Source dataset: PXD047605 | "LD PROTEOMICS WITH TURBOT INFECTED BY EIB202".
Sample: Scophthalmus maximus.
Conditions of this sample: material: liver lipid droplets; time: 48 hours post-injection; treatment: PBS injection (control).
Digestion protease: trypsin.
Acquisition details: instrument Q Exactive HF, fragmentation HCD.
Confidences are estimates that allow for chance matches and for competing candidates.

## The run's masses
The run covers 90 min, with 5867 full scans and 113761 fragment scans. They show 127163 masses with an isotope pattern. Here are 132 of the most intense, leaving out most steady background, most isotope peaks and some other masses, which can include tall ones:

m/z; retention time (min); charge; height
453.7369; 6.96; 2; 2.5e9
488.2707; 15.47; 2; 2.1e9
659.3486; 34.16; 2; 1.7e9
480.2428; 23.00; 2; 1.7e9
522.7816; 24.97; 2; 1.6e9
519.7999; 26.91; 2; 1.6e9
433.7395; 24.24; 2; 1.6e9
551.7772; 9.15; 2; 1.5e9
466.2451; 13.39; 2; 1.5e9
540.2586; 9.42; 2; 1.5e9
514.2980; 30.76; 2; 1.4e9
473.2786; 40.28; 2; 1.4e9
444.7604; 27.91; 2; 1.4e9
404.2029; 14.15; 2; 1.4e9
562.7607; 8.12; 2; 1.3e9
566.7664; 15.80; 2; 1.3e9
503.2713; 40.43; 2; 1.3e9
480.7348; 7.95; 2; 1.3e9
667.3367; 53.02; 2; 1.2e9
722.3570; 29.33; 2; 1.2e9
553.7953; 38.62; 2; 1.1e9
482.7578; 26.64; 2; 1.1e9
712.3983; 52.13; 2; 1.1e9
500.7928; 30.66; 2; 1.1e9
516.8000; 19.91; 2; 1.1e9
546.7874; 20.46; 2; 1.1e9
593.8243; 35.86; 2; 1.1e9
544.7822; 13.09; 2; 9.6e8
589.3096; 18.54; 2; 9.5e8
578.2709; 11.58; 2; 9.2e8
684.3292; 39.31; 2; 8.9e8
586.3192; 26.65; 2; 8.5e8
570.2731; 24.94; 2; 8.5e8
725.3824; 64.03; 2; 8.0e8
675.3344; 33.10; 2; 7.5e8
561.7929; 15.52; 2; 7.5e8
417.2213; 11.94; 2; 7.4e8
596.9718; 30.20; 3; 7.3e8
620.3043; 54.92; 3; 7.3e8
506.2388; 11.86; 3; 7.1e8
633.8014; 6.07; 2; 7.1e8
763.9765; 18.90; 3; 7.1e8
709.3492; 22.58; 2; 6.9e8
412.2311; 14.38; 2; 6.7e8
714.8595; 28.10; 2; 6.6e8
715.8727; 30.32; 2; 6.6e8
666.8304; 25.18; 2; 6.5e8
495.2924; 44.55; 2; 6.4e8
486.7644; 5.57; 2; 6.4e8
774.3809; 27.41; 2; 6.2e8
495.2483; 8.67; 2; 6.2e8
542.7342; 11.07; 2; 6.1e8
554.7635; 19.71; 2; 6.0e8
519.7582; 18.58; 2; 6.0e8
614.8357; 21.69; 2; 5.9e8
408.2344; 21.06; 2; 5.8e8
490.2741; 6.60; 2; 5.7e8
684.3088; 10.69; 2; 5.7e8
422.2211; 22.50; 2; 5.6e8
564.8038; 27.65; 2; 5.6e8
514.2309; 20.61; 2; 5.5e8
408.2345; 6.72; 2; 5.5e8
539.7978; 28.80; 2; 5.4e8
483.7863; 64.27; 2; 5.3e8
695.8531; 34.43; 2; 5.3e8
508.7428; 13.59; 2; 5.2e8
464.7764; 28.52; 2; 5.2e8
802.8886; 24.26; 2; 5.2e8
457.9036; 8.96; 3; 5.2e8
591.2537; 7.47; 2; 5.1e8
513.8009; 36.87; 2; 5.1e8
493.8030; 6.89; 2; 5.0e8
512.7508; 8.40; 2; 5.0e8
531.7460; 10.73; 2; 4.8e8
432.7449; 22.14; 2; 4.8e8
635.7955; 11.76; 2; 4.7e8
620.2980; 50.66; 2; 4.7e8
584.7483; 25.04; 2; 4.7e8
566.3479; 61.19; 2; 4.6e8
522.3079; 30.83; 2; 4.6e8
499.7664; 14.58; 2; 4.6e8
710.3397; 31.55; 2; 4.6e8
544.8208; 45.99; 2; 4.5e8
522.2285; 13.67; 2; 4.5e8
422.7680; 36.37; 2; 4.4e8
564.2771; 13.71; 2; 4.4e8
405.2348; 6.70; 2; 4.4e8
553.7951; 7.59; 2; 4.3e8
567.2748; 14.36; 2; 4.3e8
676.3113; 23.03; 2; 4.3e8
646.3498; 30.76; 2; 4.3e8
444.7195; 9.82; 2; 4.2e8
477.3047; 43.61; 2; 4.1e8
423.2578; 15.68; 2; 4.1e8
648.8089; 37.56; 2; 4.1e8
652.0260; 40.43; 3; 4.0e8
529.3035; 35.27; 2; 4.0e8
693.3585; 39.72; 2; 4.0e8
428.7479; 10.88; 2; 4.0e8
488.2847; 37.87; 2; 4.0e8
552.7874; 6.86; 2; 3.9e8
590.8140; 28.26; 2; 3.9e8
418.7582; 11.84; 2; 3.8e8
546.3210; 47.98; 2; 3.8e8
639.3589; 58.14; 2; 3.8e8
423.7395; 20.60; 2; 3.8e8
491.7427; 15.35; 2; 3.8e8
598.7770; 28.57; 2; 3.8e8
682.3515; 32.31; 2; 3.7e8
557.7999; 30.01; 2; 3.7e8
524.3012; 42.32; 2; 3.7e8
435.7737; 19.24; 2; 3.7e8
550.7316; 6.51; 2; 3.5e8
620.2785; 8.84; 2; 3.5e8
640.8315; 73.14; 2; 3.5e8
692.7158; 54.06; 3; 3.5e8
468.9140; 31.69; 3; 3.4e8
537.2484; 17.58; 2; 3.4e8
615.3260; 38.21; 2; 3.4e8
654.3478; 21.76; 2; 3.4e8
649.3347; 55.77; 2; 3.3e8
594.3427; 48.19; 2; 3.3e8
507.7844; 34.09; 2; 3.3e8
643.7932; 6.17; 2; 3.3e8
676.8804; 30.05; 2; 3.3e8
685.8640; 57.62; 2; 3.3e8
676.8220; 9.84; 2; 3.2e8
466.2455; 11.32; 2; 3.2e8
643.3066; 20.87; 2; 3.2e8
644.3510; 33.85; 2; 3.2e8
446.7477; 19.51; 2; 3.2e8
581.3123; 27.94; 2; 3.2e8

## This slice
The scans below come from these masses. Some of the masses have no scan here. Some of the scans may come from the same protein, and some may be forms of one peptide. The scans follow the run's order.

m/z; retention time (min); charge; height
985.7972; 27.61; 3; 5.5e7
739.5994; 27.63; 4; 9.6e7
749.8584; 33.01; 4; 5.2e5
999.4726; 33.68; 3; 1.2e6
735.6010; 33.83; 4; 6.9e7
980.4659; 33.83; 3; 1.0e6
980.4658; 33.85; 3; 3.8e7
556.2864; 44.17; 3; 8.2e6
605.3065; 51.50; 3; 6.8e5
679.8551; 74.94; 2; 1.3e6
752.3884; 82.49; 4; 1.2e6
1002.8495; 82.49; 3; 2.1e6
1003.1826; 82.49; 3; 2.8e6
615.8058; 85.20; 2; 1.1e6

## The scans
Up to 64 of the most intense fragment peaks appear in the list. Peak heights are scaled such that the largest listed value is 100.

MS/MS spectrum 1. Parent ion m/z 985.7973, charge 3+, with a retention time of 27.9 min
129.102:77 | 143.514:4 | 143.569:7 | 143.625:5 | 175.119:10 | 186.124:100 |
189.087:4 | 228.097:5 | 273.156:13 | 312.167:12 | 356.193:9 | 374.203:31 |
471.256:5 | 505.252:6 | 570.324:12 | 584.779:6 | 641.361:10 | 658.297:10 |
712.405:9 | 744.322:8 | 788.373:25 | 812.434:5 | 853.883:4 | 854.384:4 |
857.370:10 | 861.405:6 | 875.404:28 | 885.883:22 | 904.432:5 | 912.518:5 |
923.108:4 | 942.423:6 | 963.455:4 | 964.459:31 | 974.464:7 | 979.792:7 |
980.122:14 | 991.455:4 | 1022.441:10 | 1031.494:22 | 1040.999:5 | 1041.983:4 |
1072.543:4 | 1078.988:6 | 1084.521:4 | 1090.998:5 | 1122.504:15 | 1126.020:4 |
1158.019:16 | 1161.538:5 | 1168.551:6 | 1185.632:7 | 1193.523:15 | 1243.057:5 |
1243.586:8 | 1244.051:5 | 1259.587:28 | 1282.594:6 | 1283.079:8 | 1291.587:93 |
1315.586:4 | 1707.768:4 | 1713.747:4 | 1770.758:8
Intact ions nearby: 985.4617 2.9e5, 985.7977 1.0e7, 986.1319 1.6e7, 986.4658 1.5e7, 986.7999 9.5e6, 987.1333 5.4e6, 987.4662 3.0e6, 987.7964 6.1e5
Fragment ions: y1 (175.119); GK internal (186.124); b2 (189.087); b3-H2O (228.097); SGK internal (273.156); b4-H2O (356.193); b4 (374.203); b5 (471.256); y4 (505.252); b6 (570.324); y11^2 (584.779); b7 (641.361); y12^2 (658.297); b8 (712.405); y14^2 (744.322); y7 (788.373); y17-CH4SO^2 (853.883); y17-CH4SO^2+i (854.384); y16^2 (857.370); y8 (875.404); y17^2 (885.883); b10 (912.518); y27^3 (923.108); y18^2 (942.423); precursor-CH4SO^3 (964.459); y9 (974.464); precursor-H2O^3 (979.792); precursor-NH3^3 (980.122); b20^2 (991.455); y19^2 (1022.441); y10 (1031.494); b21^2 (1040.999); b11 (1072.543); y20^2 (1078.988); b22^2 (1084.521); y21^2 (1122.504); y22-CH4SO^2 (1126.020); y22^2 (1158.019); b24^2 (1161.538); y11 (1168.551); b12 (1185.632); y23^2 (1193.523); y24^2 (1243.057); y25-CH4SO^2 (1259.587); y25-H2O^2 (1282.594); y25-NH3^2 (1283.079); y25^2 (1291.587); y12 (1315.586); y16 (1713.747); y17 (1770.758)
Interpretation: TSGKPVAASLC[Carbamidomethyl]IGPEGDM[Oxidation]HGVSPGEC[Carbamidomethyl]AVR
Chance of being right: 99%
Other candidates: none found
From: Hcy-binding domain-containing protein (F2P81_014125, A0A6A4SN23)

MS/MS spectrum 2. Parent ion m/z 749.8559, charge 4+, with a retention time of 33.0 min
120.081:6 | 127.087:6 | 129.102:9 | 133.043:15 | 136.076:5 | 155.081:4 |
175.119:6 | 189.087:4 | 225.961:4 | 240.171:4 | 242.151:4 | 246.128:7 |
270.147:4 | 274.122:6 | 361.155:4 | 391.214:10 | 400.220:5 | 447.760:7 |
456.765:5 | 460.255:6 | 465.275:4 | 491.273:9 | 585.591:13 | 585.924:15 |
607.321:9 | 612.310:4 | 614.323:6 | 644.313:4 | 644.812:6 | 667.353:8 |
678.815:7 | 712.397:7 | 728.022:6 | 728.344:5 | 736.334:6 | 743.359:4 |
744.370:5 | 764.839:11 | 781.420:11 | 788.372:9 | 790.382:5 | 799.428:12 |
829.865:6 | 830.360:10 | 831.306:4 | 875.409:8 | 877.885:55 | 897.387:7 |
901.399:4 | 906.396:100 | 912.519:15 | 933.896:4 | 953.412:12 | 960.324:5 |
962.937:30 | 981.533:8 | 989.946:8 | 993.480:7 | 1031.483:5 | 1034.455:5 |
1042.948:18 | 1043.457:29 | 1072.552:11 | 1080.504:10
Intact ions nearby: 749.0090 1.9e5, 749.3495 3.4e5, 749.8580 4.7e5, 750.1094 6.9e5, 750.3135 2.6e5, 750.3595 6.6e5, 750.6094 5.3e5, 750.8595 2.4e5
Relative to scan 1, the neutral mass is about 41.02 Da heavier. Shared peaks include that scan's b2, b8, b10, b11, y1, y7, y8 and y10. Shifted by that mass, divided by the ion's charge: that scan's y12^2 to 678.815, y14^2 to 764.839, y16^2 to 877.885, y17^2 to 906.396, y18^2 to 962.937.
Fragment ions: GP-CO internal (127.087); imm. C(cam) (133.043); GP internal (155.081); y1 (175.119); b2 (189.087); VAA internal (242.151); LC[Carbamidomethyl]-CO internal (246.128); LC[Carbamidomethyl] internal (274.122); SLC[Carbamidomethyl] internal (361.155); b9-H2O^2 (391.214); b9^2 (400.220); b10-H2O^2 (447.760); b10^2 (456.765); y16^3 (585.591); y16^3+i (585.924); y12^2 (678.815); b8 (712.397); y13^2 (736.334); y14^2 (764.839); b9-H2O (781.420); y7 (788.372); b9 (799.428); y8 (875.409); y16^2 (877.885); y17-H2O^2 (897.387); y17^2 (906.396); b10 (912.519); y18^2 (962.937); y10 (1031.483); y19-NH3^2 (1034.455); y19^2 (1042.948); y19^2+i (1043.457); b11 (1072.552)
Interpretation: TSGKPVAASLC[Carbamidomethyl]IGPEGDMH[Carbamidomethyl]GVSPGEC[Carbamidomethyl]AVR
Chance of being right: 65%
Other candidates: TSGKPVAASLC[Carbamidomethyl]IGPEGDM[Carbamidomethyl]HGVSPGEC[Carbamidomethyl]AVR (confidence 5%)
The fragments leave the site open.
From: Hcy-binding domain-containing protein (F2P81_014125, A0A6A4SN23), if the peptide is right

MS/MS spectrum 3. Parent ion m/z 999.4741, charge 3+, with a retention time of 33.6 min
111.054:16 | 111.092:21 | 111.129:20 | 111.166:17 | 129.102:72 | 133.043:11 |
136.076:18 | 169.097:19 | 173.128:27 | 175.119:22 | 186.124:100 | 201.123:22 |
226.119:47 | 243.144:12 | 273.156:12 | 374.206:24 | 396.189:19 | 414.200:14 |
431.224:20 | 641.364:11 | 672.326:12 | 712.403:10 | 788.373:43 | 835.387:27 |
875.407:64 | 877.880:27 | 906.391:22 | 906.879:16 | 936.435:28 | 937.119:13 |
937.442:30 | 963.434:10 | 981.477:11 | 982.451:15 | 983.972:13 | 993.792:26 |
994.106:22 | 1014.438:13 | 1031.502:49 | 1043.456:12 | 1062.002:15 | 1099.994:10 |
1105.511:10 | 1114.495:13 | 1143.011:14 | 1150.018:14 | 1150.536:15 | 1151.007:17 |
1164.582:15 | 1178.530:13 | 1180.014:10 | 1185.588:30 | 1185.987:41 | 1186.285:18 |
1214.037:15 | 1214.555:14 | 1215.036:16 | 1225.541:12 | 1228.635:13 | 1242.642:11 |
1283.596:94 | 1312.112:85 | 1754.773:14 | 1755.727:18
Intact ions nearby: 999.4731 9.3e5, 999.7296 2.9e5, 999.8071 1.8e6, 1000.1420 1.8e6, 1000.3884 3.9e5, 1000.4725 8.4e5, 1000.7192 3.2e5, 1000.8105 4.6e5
Fragment ions: imm. C(cam) (133.043); y1 (175.119); SGK internal (273.156); b4 (374.206); b7 (641.364); b8 (712.403); y7 (788.373); y8 (875.407); y16^2 (877.880); y17^2 (906.391); precursor-NH3^3 (993.792); y10 (1031.502); y21^2 (1143.011); y22^2 (1178.530); y23^2 (1214.037); b13 (1242.642); y25^2 (1312.112); y16 (1754.773)
Interpretation: TSGKPVAASLC[Carbamidomethyl]IGPEGDMH[Carbamidomethyl]GVSPGEC[Carbamidomethyl]AVR
Chance of being right: 25%
Other candidates: none found
From: Hcy-binding domain-containing protein (F2P81_014125, A0A6A4SN23), if the peptide is right

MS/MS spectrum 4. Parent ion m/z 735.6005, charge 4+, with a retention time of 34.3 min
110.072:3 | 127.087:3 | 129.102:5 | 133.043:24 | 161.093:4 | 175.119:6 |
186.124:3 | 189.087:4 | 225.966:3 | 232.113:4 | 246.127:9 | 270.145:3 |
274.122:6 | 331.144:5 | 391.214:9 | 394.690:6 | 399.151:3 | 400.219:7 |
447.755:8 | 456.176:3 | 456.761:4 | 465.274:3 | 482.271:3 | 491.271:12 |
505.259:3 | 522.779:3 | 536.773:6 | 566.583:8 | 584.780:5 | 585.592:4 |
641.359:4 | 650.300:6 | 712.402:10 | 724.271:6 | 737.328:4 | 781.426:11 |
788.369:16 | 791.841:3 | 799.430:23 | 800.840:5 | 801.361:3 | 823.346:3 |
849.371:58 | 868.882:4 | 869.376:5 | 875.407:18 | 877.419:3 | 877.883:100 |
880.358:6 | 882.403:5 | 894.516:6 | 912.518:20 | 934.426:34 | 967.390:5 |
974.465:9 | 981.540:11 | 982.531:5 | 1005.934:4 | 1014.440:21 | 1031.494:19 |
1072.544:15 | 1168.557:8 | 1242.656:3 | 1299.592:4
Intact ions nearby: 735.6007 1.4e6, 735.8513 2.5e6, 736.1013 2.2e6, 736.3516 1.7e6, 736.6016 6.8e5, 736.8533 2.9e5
Compared with scan 1, the neutral mass is about 16.00 Da lighter. Shared peaks include scan 1's y1, y4, y7, y8, y9, y10, y11 and y11^2. Shifted by that mass, divided by the ion's charge: that scan's y12 to 1299.592, y12^2 to 650.300, y16^2 to 849.371, y17^2 to 877.883, y18^2 to 934.426.
Fragment ions: imm. H (110.072); imm. C(cam) (133.043); a2 (161.093); y1 (175.119); GK internal (186.124); b2 (189.087); LC[Carbamidomethyl]-CO internal (246.127); LC[Carbamidomethyl] internal (274.122); C[Carbamidomethyl]IG internal (331.144); b9-H2O^2 (391.214); y7^2 (394.690); PEGD internal (399.151); b9^2 (400.219); b10-H2O^2 (447.755); b10^2 (456.761); y4 (505.259); b11^2 (536.773); y16^3 (566.583); y11^2 (584.780); y17^3 (585.592); b7 (641.359); y12^2 (650.300); b8 (712.402); b9-H2O (781.426); y7 (788.369); y15-H2O^2 (791.841); b9 (799.430); y15^2 (800.840); y16^2 (849.371); y17-H2O^2 (868.882); y17-NH3^2 (869.376); y8 (875.407); b18-H2O^2 (877.419); y17^2 (877.883); b10 (912.518); y18^2 (934.426); y9 (974.465); y19-NH3^2 (1005.934); y19^2 (1014.440); y10 (1031.494); b11 (1072.544); y11 (1168.557); b13 (1242.656); y12 (1299.592)
Interpretation: TSGKPVAASLC[Carbamidomethyl]IGPEGDMHGVSPGEC[Carbamidomethyl]AVR
Chance of being right: 99%
Other candidates: none found
From: Hcy-binding domain-containing protein (F2P81_014125, A0A6A4SN23)

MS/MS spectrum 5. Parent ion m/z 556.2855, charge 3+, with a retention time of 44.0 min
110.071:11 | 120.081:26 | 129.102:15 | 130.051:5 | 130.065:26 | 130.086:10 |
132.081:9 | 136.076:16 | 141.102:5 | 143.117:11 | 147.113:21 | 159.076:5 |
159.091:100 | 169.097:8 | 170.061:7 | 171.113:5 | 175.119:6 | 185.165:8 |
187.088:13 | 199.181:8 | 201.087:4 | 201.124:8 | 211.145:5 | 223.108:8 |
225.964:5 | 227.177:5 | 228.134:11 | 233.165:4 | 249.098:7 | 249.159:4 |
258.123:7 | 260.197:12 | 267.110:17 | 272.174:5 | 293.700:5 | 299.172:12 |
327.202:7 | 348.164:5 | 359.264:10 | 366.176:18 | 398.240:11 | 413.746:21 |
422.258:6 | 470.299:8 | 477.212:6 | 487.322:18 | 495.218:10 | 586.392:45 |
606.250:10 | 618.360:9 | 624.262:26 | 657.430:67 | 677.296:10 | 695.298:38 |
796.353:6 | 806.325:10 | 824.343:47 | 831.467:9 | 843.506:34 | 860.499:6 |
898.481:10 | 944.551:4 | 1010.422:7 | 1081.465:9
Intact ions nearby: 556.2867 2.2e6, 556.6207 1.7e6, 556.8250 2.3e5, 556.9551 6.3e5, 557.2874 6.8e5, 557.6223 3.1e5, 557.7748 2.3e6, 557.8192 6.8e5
Fragment ions: imm. H (110.071); y1-H2O (129.102); y1-NH3 (130.086); AV-CO internal (143.117); y1 (147.113); imm. W (159.091); AV internal (171.113); EA internal (201.087); VQ internal (228.134); b2-H2O (249.098); WA internal (258.123); y2 (260.197); b2 (267.110); y5^2 (293.700); AVQ internal (299.172); VQV internal (327.202); b3-H2O (348.164); y3 (359.264); b3 (366.176); AVQV internal (398.240); y7-NH3^2 (413.746); y7^2 (422.258); y4-NH3 (470.299); b4-H2O (477.212); y4 (487.322); b4 (495.218); y5 (586.392); b5-H2O (606.250); b5 (624.262); y6 (657.430); b6-H2O (677.296); b6 (695.298); b7-H2O (806.325); b7 (824.343); y7 (843.506); b8 (1010.422); b9 (1081.465)
Interpretation: EHVEEAEWAVQVLK
Chance of being right: 99%
Other candidates: none found
From: Hcy-binding domain-containing protein (F2P81_014125, A0A6A4SN23)

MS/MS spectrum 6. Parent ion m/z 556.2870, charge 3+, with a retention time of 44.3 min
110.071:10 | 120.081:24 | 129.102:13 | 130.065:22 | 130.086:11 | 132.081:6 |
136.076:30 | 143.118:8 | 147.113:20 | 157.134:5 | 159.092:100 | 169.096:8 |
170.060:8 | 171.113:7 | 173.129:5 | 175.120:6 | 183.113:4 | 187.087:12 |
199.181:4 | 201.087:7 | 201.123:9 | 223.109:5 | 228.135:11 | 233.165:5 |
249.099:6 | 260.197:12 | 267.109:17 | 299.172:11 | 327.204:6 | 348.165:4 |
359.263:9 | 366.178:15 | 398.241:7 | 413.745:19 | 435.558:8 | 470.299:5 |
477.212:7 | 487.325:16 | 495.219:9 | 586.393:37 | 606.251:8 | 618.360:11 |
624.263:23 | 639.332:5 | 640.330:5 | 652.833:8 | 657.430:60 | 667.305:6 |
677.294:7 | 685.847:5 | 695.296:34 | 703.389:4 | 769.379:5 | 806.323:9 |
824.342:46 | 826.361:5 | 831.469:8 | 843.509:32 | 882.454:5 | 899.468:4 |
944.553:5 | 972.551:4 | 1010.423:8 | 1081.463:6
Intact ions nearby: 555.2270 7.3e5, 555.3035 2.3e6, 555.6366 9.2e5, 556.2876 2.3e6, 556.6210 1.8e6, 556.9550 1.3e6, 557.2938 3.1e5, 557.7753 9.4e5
The same precursor as scan 5 and at about the same time. Shared peaks include scan 5's b9, y1, y2, y3, y4, y5, y6 and y7.
Fragment ions: imm. H (110.071); y1-H2O (129.102); y1-NH3 (130.086); AV-CO internal (143.118); y1 (147.113); imm. W (159.092); AV internal (171.113); EA internal (201.087); VQ internal (228.135); b2-H2O (249.099); y2 (260.197); b2 (267.109); AVQ internal (299.172); VQV internal (327.204); b3-H2O (348.165); y3 (359.263); b3 (366.178); AVQV internal (398.241); y7-NH3^2 (413.745); y4-NH3 (470.299); b4-H2O (477.212); y4 (487.325); b4 (495.219); y5 (586.393); b5-H2O (606.251); b5 (624.263); y6 (657.430); a6 (667.305); b6-H2O (677.294); b6 (695.296); b7 (824.342); y7 (843.509); y8 (972.551); b8 (1010.423); b9 (1081.463)
Interpretation: EHVEEAEWAVQVLK
Chance of being right: 99%
Other candidates: none found
From: Hcy-binding domain-containing protein (F2P81_014125, A0A6A4SN23)

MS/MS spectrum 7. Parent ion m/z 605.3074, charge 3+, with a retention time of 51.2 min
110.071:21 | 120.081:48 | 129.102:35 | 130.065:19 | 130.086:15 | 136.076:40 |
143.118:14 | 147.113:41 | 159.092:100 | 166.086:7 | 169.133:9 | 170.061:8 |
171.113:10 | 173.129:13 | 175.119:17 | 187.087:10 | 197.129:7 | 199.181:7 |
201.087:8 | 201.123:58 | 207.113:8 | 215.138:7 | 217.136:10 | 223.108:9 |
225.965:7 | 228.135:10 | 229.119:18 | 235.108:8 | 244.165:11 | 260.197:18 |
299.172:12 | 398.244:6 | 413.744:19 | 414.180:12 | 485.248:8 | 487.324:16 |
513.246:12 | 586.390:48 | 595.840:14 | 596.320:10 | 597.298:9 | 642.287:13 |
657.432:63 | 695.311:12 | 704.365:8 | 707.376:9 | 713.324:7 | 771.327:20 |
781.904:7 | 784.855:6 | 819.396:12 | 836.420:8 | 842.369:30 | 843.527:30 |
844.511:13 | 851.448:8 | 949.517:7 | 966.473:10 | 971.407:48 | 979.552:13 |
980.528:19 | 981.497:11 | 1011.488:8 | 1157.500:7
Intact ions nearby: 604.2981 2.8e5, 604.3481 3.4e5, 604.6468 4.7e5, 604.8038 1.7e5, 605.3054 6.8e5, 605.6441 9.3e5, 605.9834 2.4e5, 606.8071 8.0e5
Against scan 6, the neutral mass is about 147.06 Da heavier. Shared peaks include that scan's y1, y2, y4, y5 and y6. Shifted by that mass: that scan's b2 to 414.180 (b3 here), b3 to 513.246 (b4 here), b4 to 642.287 (b5 here), b5 to 771.327 (b6 here), b6 to 842.369 (b7 here).
Fragment ions: imm. H (110.071); imm. F (120.081); y1-H2O (129.102); y1-NH3 (130.086); AV-CO internal (143.118); y1 (147.113); imm. W (159.092); AV internal (171.113); EA internal (201.087); VE-CO internal (201.123); VQ internal (228.135); VE internal (229.119); y4^2 (244.165); y2 (260.197); AVQ internal (299.172); y7-NH3^2 (413.744); b3 (414.180); a4 (485.248); y4 (487.324); b4 (513.246); y5 (586.390); b5 (642.287); y6 (657.432); b6 (771.327); b7 (842.369); b8 (971.407); b9 (1157.500)
Interpretation: FEHVEEAEWAVQVLK
Chance of being right: 99%
Other candidates: none found
From: Hcy-binding domain-containing protein (F2P81_014125, A0A6A4SN23)

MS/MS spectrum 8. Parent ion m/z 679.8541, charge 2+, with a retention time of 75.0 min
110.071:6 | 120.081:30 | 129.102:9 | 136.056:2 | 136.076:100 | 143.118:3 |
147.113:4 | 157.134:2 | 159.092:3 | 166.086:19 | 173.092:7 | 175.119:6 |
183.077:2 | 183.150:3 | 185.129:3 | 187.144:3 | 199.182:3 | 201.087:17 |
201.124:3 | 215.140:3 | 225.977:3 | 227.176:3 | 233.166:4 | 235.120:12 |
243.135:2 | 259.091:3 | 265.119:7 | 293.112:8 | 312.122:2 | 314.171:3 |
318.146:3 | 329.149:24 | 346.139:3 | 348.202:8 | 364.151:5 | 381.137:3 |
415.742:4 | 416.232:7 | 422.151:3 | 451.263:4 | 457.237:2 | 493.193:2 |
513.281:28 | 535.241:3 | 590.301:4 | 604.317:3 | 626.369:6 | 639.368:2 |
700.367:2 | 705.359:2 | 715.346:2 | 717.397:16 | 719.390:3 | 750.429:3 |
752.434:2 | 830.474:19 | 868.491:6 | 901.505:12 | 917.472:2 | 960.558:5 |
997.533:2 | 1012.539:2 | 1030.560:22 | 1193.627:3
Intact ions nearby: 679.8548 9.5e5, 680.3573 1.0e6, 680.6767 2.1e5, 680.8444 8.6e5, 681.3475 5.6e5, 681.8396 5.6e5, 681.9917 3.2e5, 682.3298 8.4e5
Fragment ions: imm. F (120.081); imm. Y (136.076); IA-CO internal (157.134); y1 (166.086); AE-CO internal (173.092); AE-H2O internal (183.077); IA internal (185.129); LI-CO internal (199.182); AE internal (201.087); LI internal (227.176); EY-CO internal (265.119); EY internal (293.112); IAE internal (314.171); y2 (329.149); AEY-H2O internal (346.139); AEY internal (364.151); b7^2 (415.742); b8^2 (451.263); b4 (457.237); b5 (604.317); b6-NH3 (700.367); b6 (717.397); b7 (830.474); b8 (901.505); b9-H2O (1012.539); b9 (1030.560); b10 (1193.627)
Interpretation: KNVDFLIAEYF
Chance of being right: 99%
Other candidates: none found
From: Hcy-binding domain-containing protein (F2P81_014125, A0A6A4SN23)

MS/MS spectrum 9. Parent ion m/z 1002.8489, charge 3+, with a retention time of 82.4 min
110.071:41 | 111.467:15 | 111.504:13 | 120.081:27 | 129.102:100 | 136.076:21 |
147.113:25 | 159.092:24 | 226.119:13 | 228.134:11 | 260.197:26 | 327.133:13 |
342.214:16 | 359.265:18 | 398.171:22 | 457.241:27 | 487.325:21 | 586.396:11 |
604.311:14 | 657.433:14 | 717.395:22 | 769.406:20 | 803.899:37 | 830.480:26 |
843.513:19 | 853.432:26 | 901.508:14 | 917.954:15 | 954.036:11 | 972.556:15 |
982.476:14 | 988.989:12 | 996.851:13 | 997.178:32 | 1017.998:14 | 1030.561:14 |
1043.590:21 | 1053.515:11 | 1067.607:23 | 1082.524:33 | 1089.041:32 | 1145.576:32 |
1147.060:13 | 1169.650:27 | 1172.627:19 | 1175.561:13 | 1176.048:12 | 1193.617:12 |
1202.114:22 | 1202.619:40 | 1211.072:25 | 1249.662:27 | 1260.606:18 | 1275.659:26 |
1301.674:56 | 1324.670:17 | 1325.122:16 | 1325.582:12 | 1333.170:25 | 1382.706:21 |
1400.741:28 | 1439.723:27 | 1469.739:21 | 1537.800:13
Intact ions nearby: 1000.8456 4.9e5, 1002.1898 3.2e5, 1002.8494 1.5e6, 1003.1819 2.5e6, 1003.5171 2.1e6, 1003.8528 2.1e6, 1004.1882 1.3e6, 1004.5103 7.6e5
Compared with scan 7, this peptide measures about 1192.62 Da heavier. Shared peaks include that scan's y1, y2, y4, y5 and y6.
Fragment ions: imm. H (110.071); imm. F (120.081); y1-H2O (129.102); imm. Y (136.076); y1 (147.113); imm. W (159.092); b2-NH3 (226.119); VQ internal (228.134); y2 (260.197); b3 (342.214); y3 (359.265); b4 (457.241); y4 (487.325); y5 (586.396); b5 (604.311); y6 (657.433); b6 (717.395); y13^2 (769.406); b13^2 (803.899); b7 (830.480); y7 (843.513); b14^2 (853.432); b8 (901.508); b15^2 (917.954); y8 (972.556); b16^2 (982.476); y16^2 (988.989); precursor-H2O^3 (996.851); precursor-NH3^3 (997.178); b17^2 (1017.998); b9 (1030.561); y9 (1043.590); y17^2 (1053.515); b18^2 (1082.524); y18^2 (1089.041); y19^2 (1145.576); y10 (1172.627); b19^2 (1175.561); b10 (1193.617); y20^2 (1202.114); y20^2+i (1202.619); b20^2 (1211.072); b21^2 (1260.606); y21^2 (1275.659); y11 (1301.674); y22-NH3^2 (1324.670); y22^2 (1333.170); y23^2 (1382.706); y12 (1400.741); y24^2 (1439.723); b12 (1469.739); y13 (1537.800)
Interpretation: KNVDFLIAEYFEHVEEAEWAVQVLK
Chance of being right: 99%
Other candidates: none found
From: Hcy-binding domain-containing protein (F2P81_014125, A0A6A4SN23)

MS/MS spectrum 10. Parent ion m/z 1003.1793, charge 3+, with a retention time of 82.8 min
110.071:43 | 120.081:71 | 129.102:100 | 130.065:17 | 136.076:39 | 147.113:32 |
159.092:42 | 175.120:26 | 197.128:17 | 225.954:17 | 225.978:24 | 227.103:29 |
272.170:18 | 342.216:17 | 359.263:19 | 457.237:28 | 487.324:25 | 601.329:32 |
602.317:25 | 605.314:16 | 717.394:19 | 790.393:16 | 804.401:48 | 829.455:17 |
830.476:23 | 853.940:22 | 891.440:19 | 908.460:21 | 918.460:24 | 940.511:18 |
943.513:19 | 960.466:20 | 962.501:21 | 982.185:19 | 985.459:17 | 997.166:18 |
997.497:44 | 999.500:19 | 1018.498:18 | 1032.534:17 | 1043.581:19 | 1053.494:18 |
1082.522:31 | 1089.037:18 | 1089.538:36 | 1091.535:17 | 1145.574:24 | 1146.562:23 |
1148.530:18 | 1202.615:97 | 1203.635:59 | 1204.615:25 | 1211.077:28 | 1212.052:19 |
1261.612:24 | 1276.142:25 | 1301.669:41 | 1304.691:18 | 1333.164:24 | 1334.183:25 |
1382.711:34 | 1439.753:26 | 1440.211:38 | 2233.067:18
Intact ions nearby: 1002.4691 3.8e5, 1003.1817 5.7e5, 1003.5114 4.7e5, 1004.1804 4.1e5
Fragment ions: imm. H (110.071); imm. F (120.081); y1-H2O (129.102); imm. Y (136.076); y1 (147.113); imm. W (159.092); b3 (342.216); y3 (359.263); b4 (457.237); y4 (487.324); b6 (717.394); b7 (830.476); precursor-NH3^3 (997.166); precursor-NH3^3+i (997.497); y9 (1043.581); y17^2 (1053.494); b18^2 (1082.522); y18^2 (1089.037); y18^2+i (1089.538); y19^2 (1145.574); b20^2 (1211.077); y11 (1301.669); y22^2 (1333.164); y23^2 (1382.711)
Interpretation: KNVDFLIAEYFEHVEEAEWAVQVLK via the M+1 peak
Chance of being right: 99%
Other candidates: none found
From: Hcy-binding domain-containing protein (F2P81_014125, A0A6A4SN23)

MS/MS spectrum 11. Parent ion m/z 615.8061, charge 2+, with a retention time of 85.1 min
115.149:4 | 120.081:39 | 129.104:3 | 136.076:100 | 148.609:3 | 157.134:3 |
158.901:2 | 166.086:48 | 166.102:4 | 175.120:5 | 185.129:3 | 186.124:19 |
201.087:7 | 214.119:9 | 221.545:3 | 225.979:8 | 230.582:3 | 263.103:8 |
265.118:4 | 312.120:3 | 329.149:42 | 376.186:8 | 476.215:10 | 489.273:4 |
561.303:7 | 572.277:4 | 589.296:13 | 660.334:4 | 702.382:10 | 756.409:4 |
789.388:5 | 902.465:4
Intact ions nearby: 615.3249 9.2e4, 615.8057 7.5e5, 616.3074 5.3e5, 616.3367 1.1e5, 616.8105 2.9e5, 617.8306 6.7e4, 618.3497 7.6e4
Against scan 8, this peptide measures about 128.10 Da lighter. Shared peaks include that scan's y1. Moved by the same mass: scan 8's b4 to 329.149 (b3 here), b5 to 476.215 (b4 here), b6 to 589.296 (b5 here), b7 to 702.382 (b6 here), b9 to 902.465 (b8 here).
Fragment ions: imm. F (120.081); imm. Y (136.076); IA-CO internal (157.134); y1 (166.086); IA internal (185.129); a2 (186.124); AE internal (201.087); b2 (214.119); DF internal (263.103); b3-NH3 (312.120); b3 (329.149); DFL internal (376.186); b4 (476.215); DFLI internal (489.273); a5 (561.303); b5-NH3 (572.277); b5 (589.296); b6 (702.382); b8 (902.465)
Interpretation: NVDFLIAEYF
Chance of being right: 99%
Other candidates: none found
From: Hcy-binding domain-containing protein (F2P81_014125, A0A6A4SN23)

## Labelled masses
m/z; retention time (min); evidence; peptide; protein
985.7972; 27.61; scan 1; TSGKPVAASLC[Carbamidomethyl]IGPEGDM[Oxidation]HGVSPGEC[Carbamidomethyl]AVR; Hcy-binding domain-containing protein (A0A6A4SN23)
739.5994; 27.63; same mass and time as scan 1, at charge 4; TSGKPVAASLC[Carbamidomethyl]IGPEGDM[Oxidation]HGVSPGEC[Carbamidomethyl]AVR; Hcy-binding domain-containing protein (A0A6A4SN23)
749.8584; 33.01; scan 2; TSGKPVAASLC[Carbamidomethyl]IGPEGDMH[Carbamidomethyl]GVSPGEC[Carbamidomethyl]AVR (uncertain); Hcy-binding domain-containing protein (A0A6A4SN23), if the peptide is right
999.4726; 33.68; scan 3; TSGKPVAASLC[Carbamidomethyl]IGPEGDMH[Carbamidomethyl]GVSPGEC[Carbamidomethyl]AVR (only a guess); Hcy-binding domain-containing protein (A0A6A4SN23), if the peptide is right
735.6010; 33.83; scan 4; TSGKPVAASLC[Carbamidomethyl]IGPEGDMHGVSPGEC[Carbamidomethyl]AVR; Hcy-binding domain-containing protein (A0A6A4SN23)
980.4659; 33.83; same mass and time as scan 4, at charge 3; TSGKPVAASLC[Carbamidomethyl]IGPEGDMHGVSPGEC[Carbamidomethyl]AVR; Hcy-binding domain-containing protein (A0A6A4SN23)
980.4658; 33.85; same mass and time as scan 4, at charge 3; TSGKPVAASLC[Carbamidomethyl]IGPEGDMHGVSPGEC[Carbamidomethyl]AVR; Hcy-binding domain-containing protein (A0A6A4SN23)
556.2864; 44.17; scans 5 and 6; EHVEEAEWAVQVLK; Hcy-binding domain-containing protein (A0A6A4SN23)
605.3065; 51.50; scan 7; FEHVEEAEWAVQVLK; Hcy-binding domain-containing protein (A0A6A4SN23)
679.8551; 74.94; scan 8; KNVDFLIAEYF; Hcy-binding domain-containing protein (A0A6A4SN23)
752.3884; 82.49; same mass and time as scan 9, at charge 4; KNVDFLIAEYFEHVEEAEWAVQVLK; Hcy-binding domain-containing protein (A0A6A4SN23)
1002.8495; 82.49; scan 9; KNVDFLIAEYFEHVEEAEWAVQVLK; Hcy-binding domain-containing protein (A0A6A4SN23)
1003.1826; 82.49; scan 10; KNVDFLIAEYFEHVEEAEWAVQVLK via the M+1 peak; Hcy-binding domain-containing protein (A0A6A4SN23)
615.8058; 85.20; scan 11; NVDFLIAEYF; Hcy-binding domain-containing protein (A0A6A4SN23)

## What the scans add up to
- Scans 1, 4, 5, 6, 7, 8, 9, 10 and 11: 6 peptides of Hcy-binding domain-containing protein (F2P81_014125, A0A6A4SN23). These scans cover residues 185-238 of its 442 residues. Scans 2 and 3 may belong here too.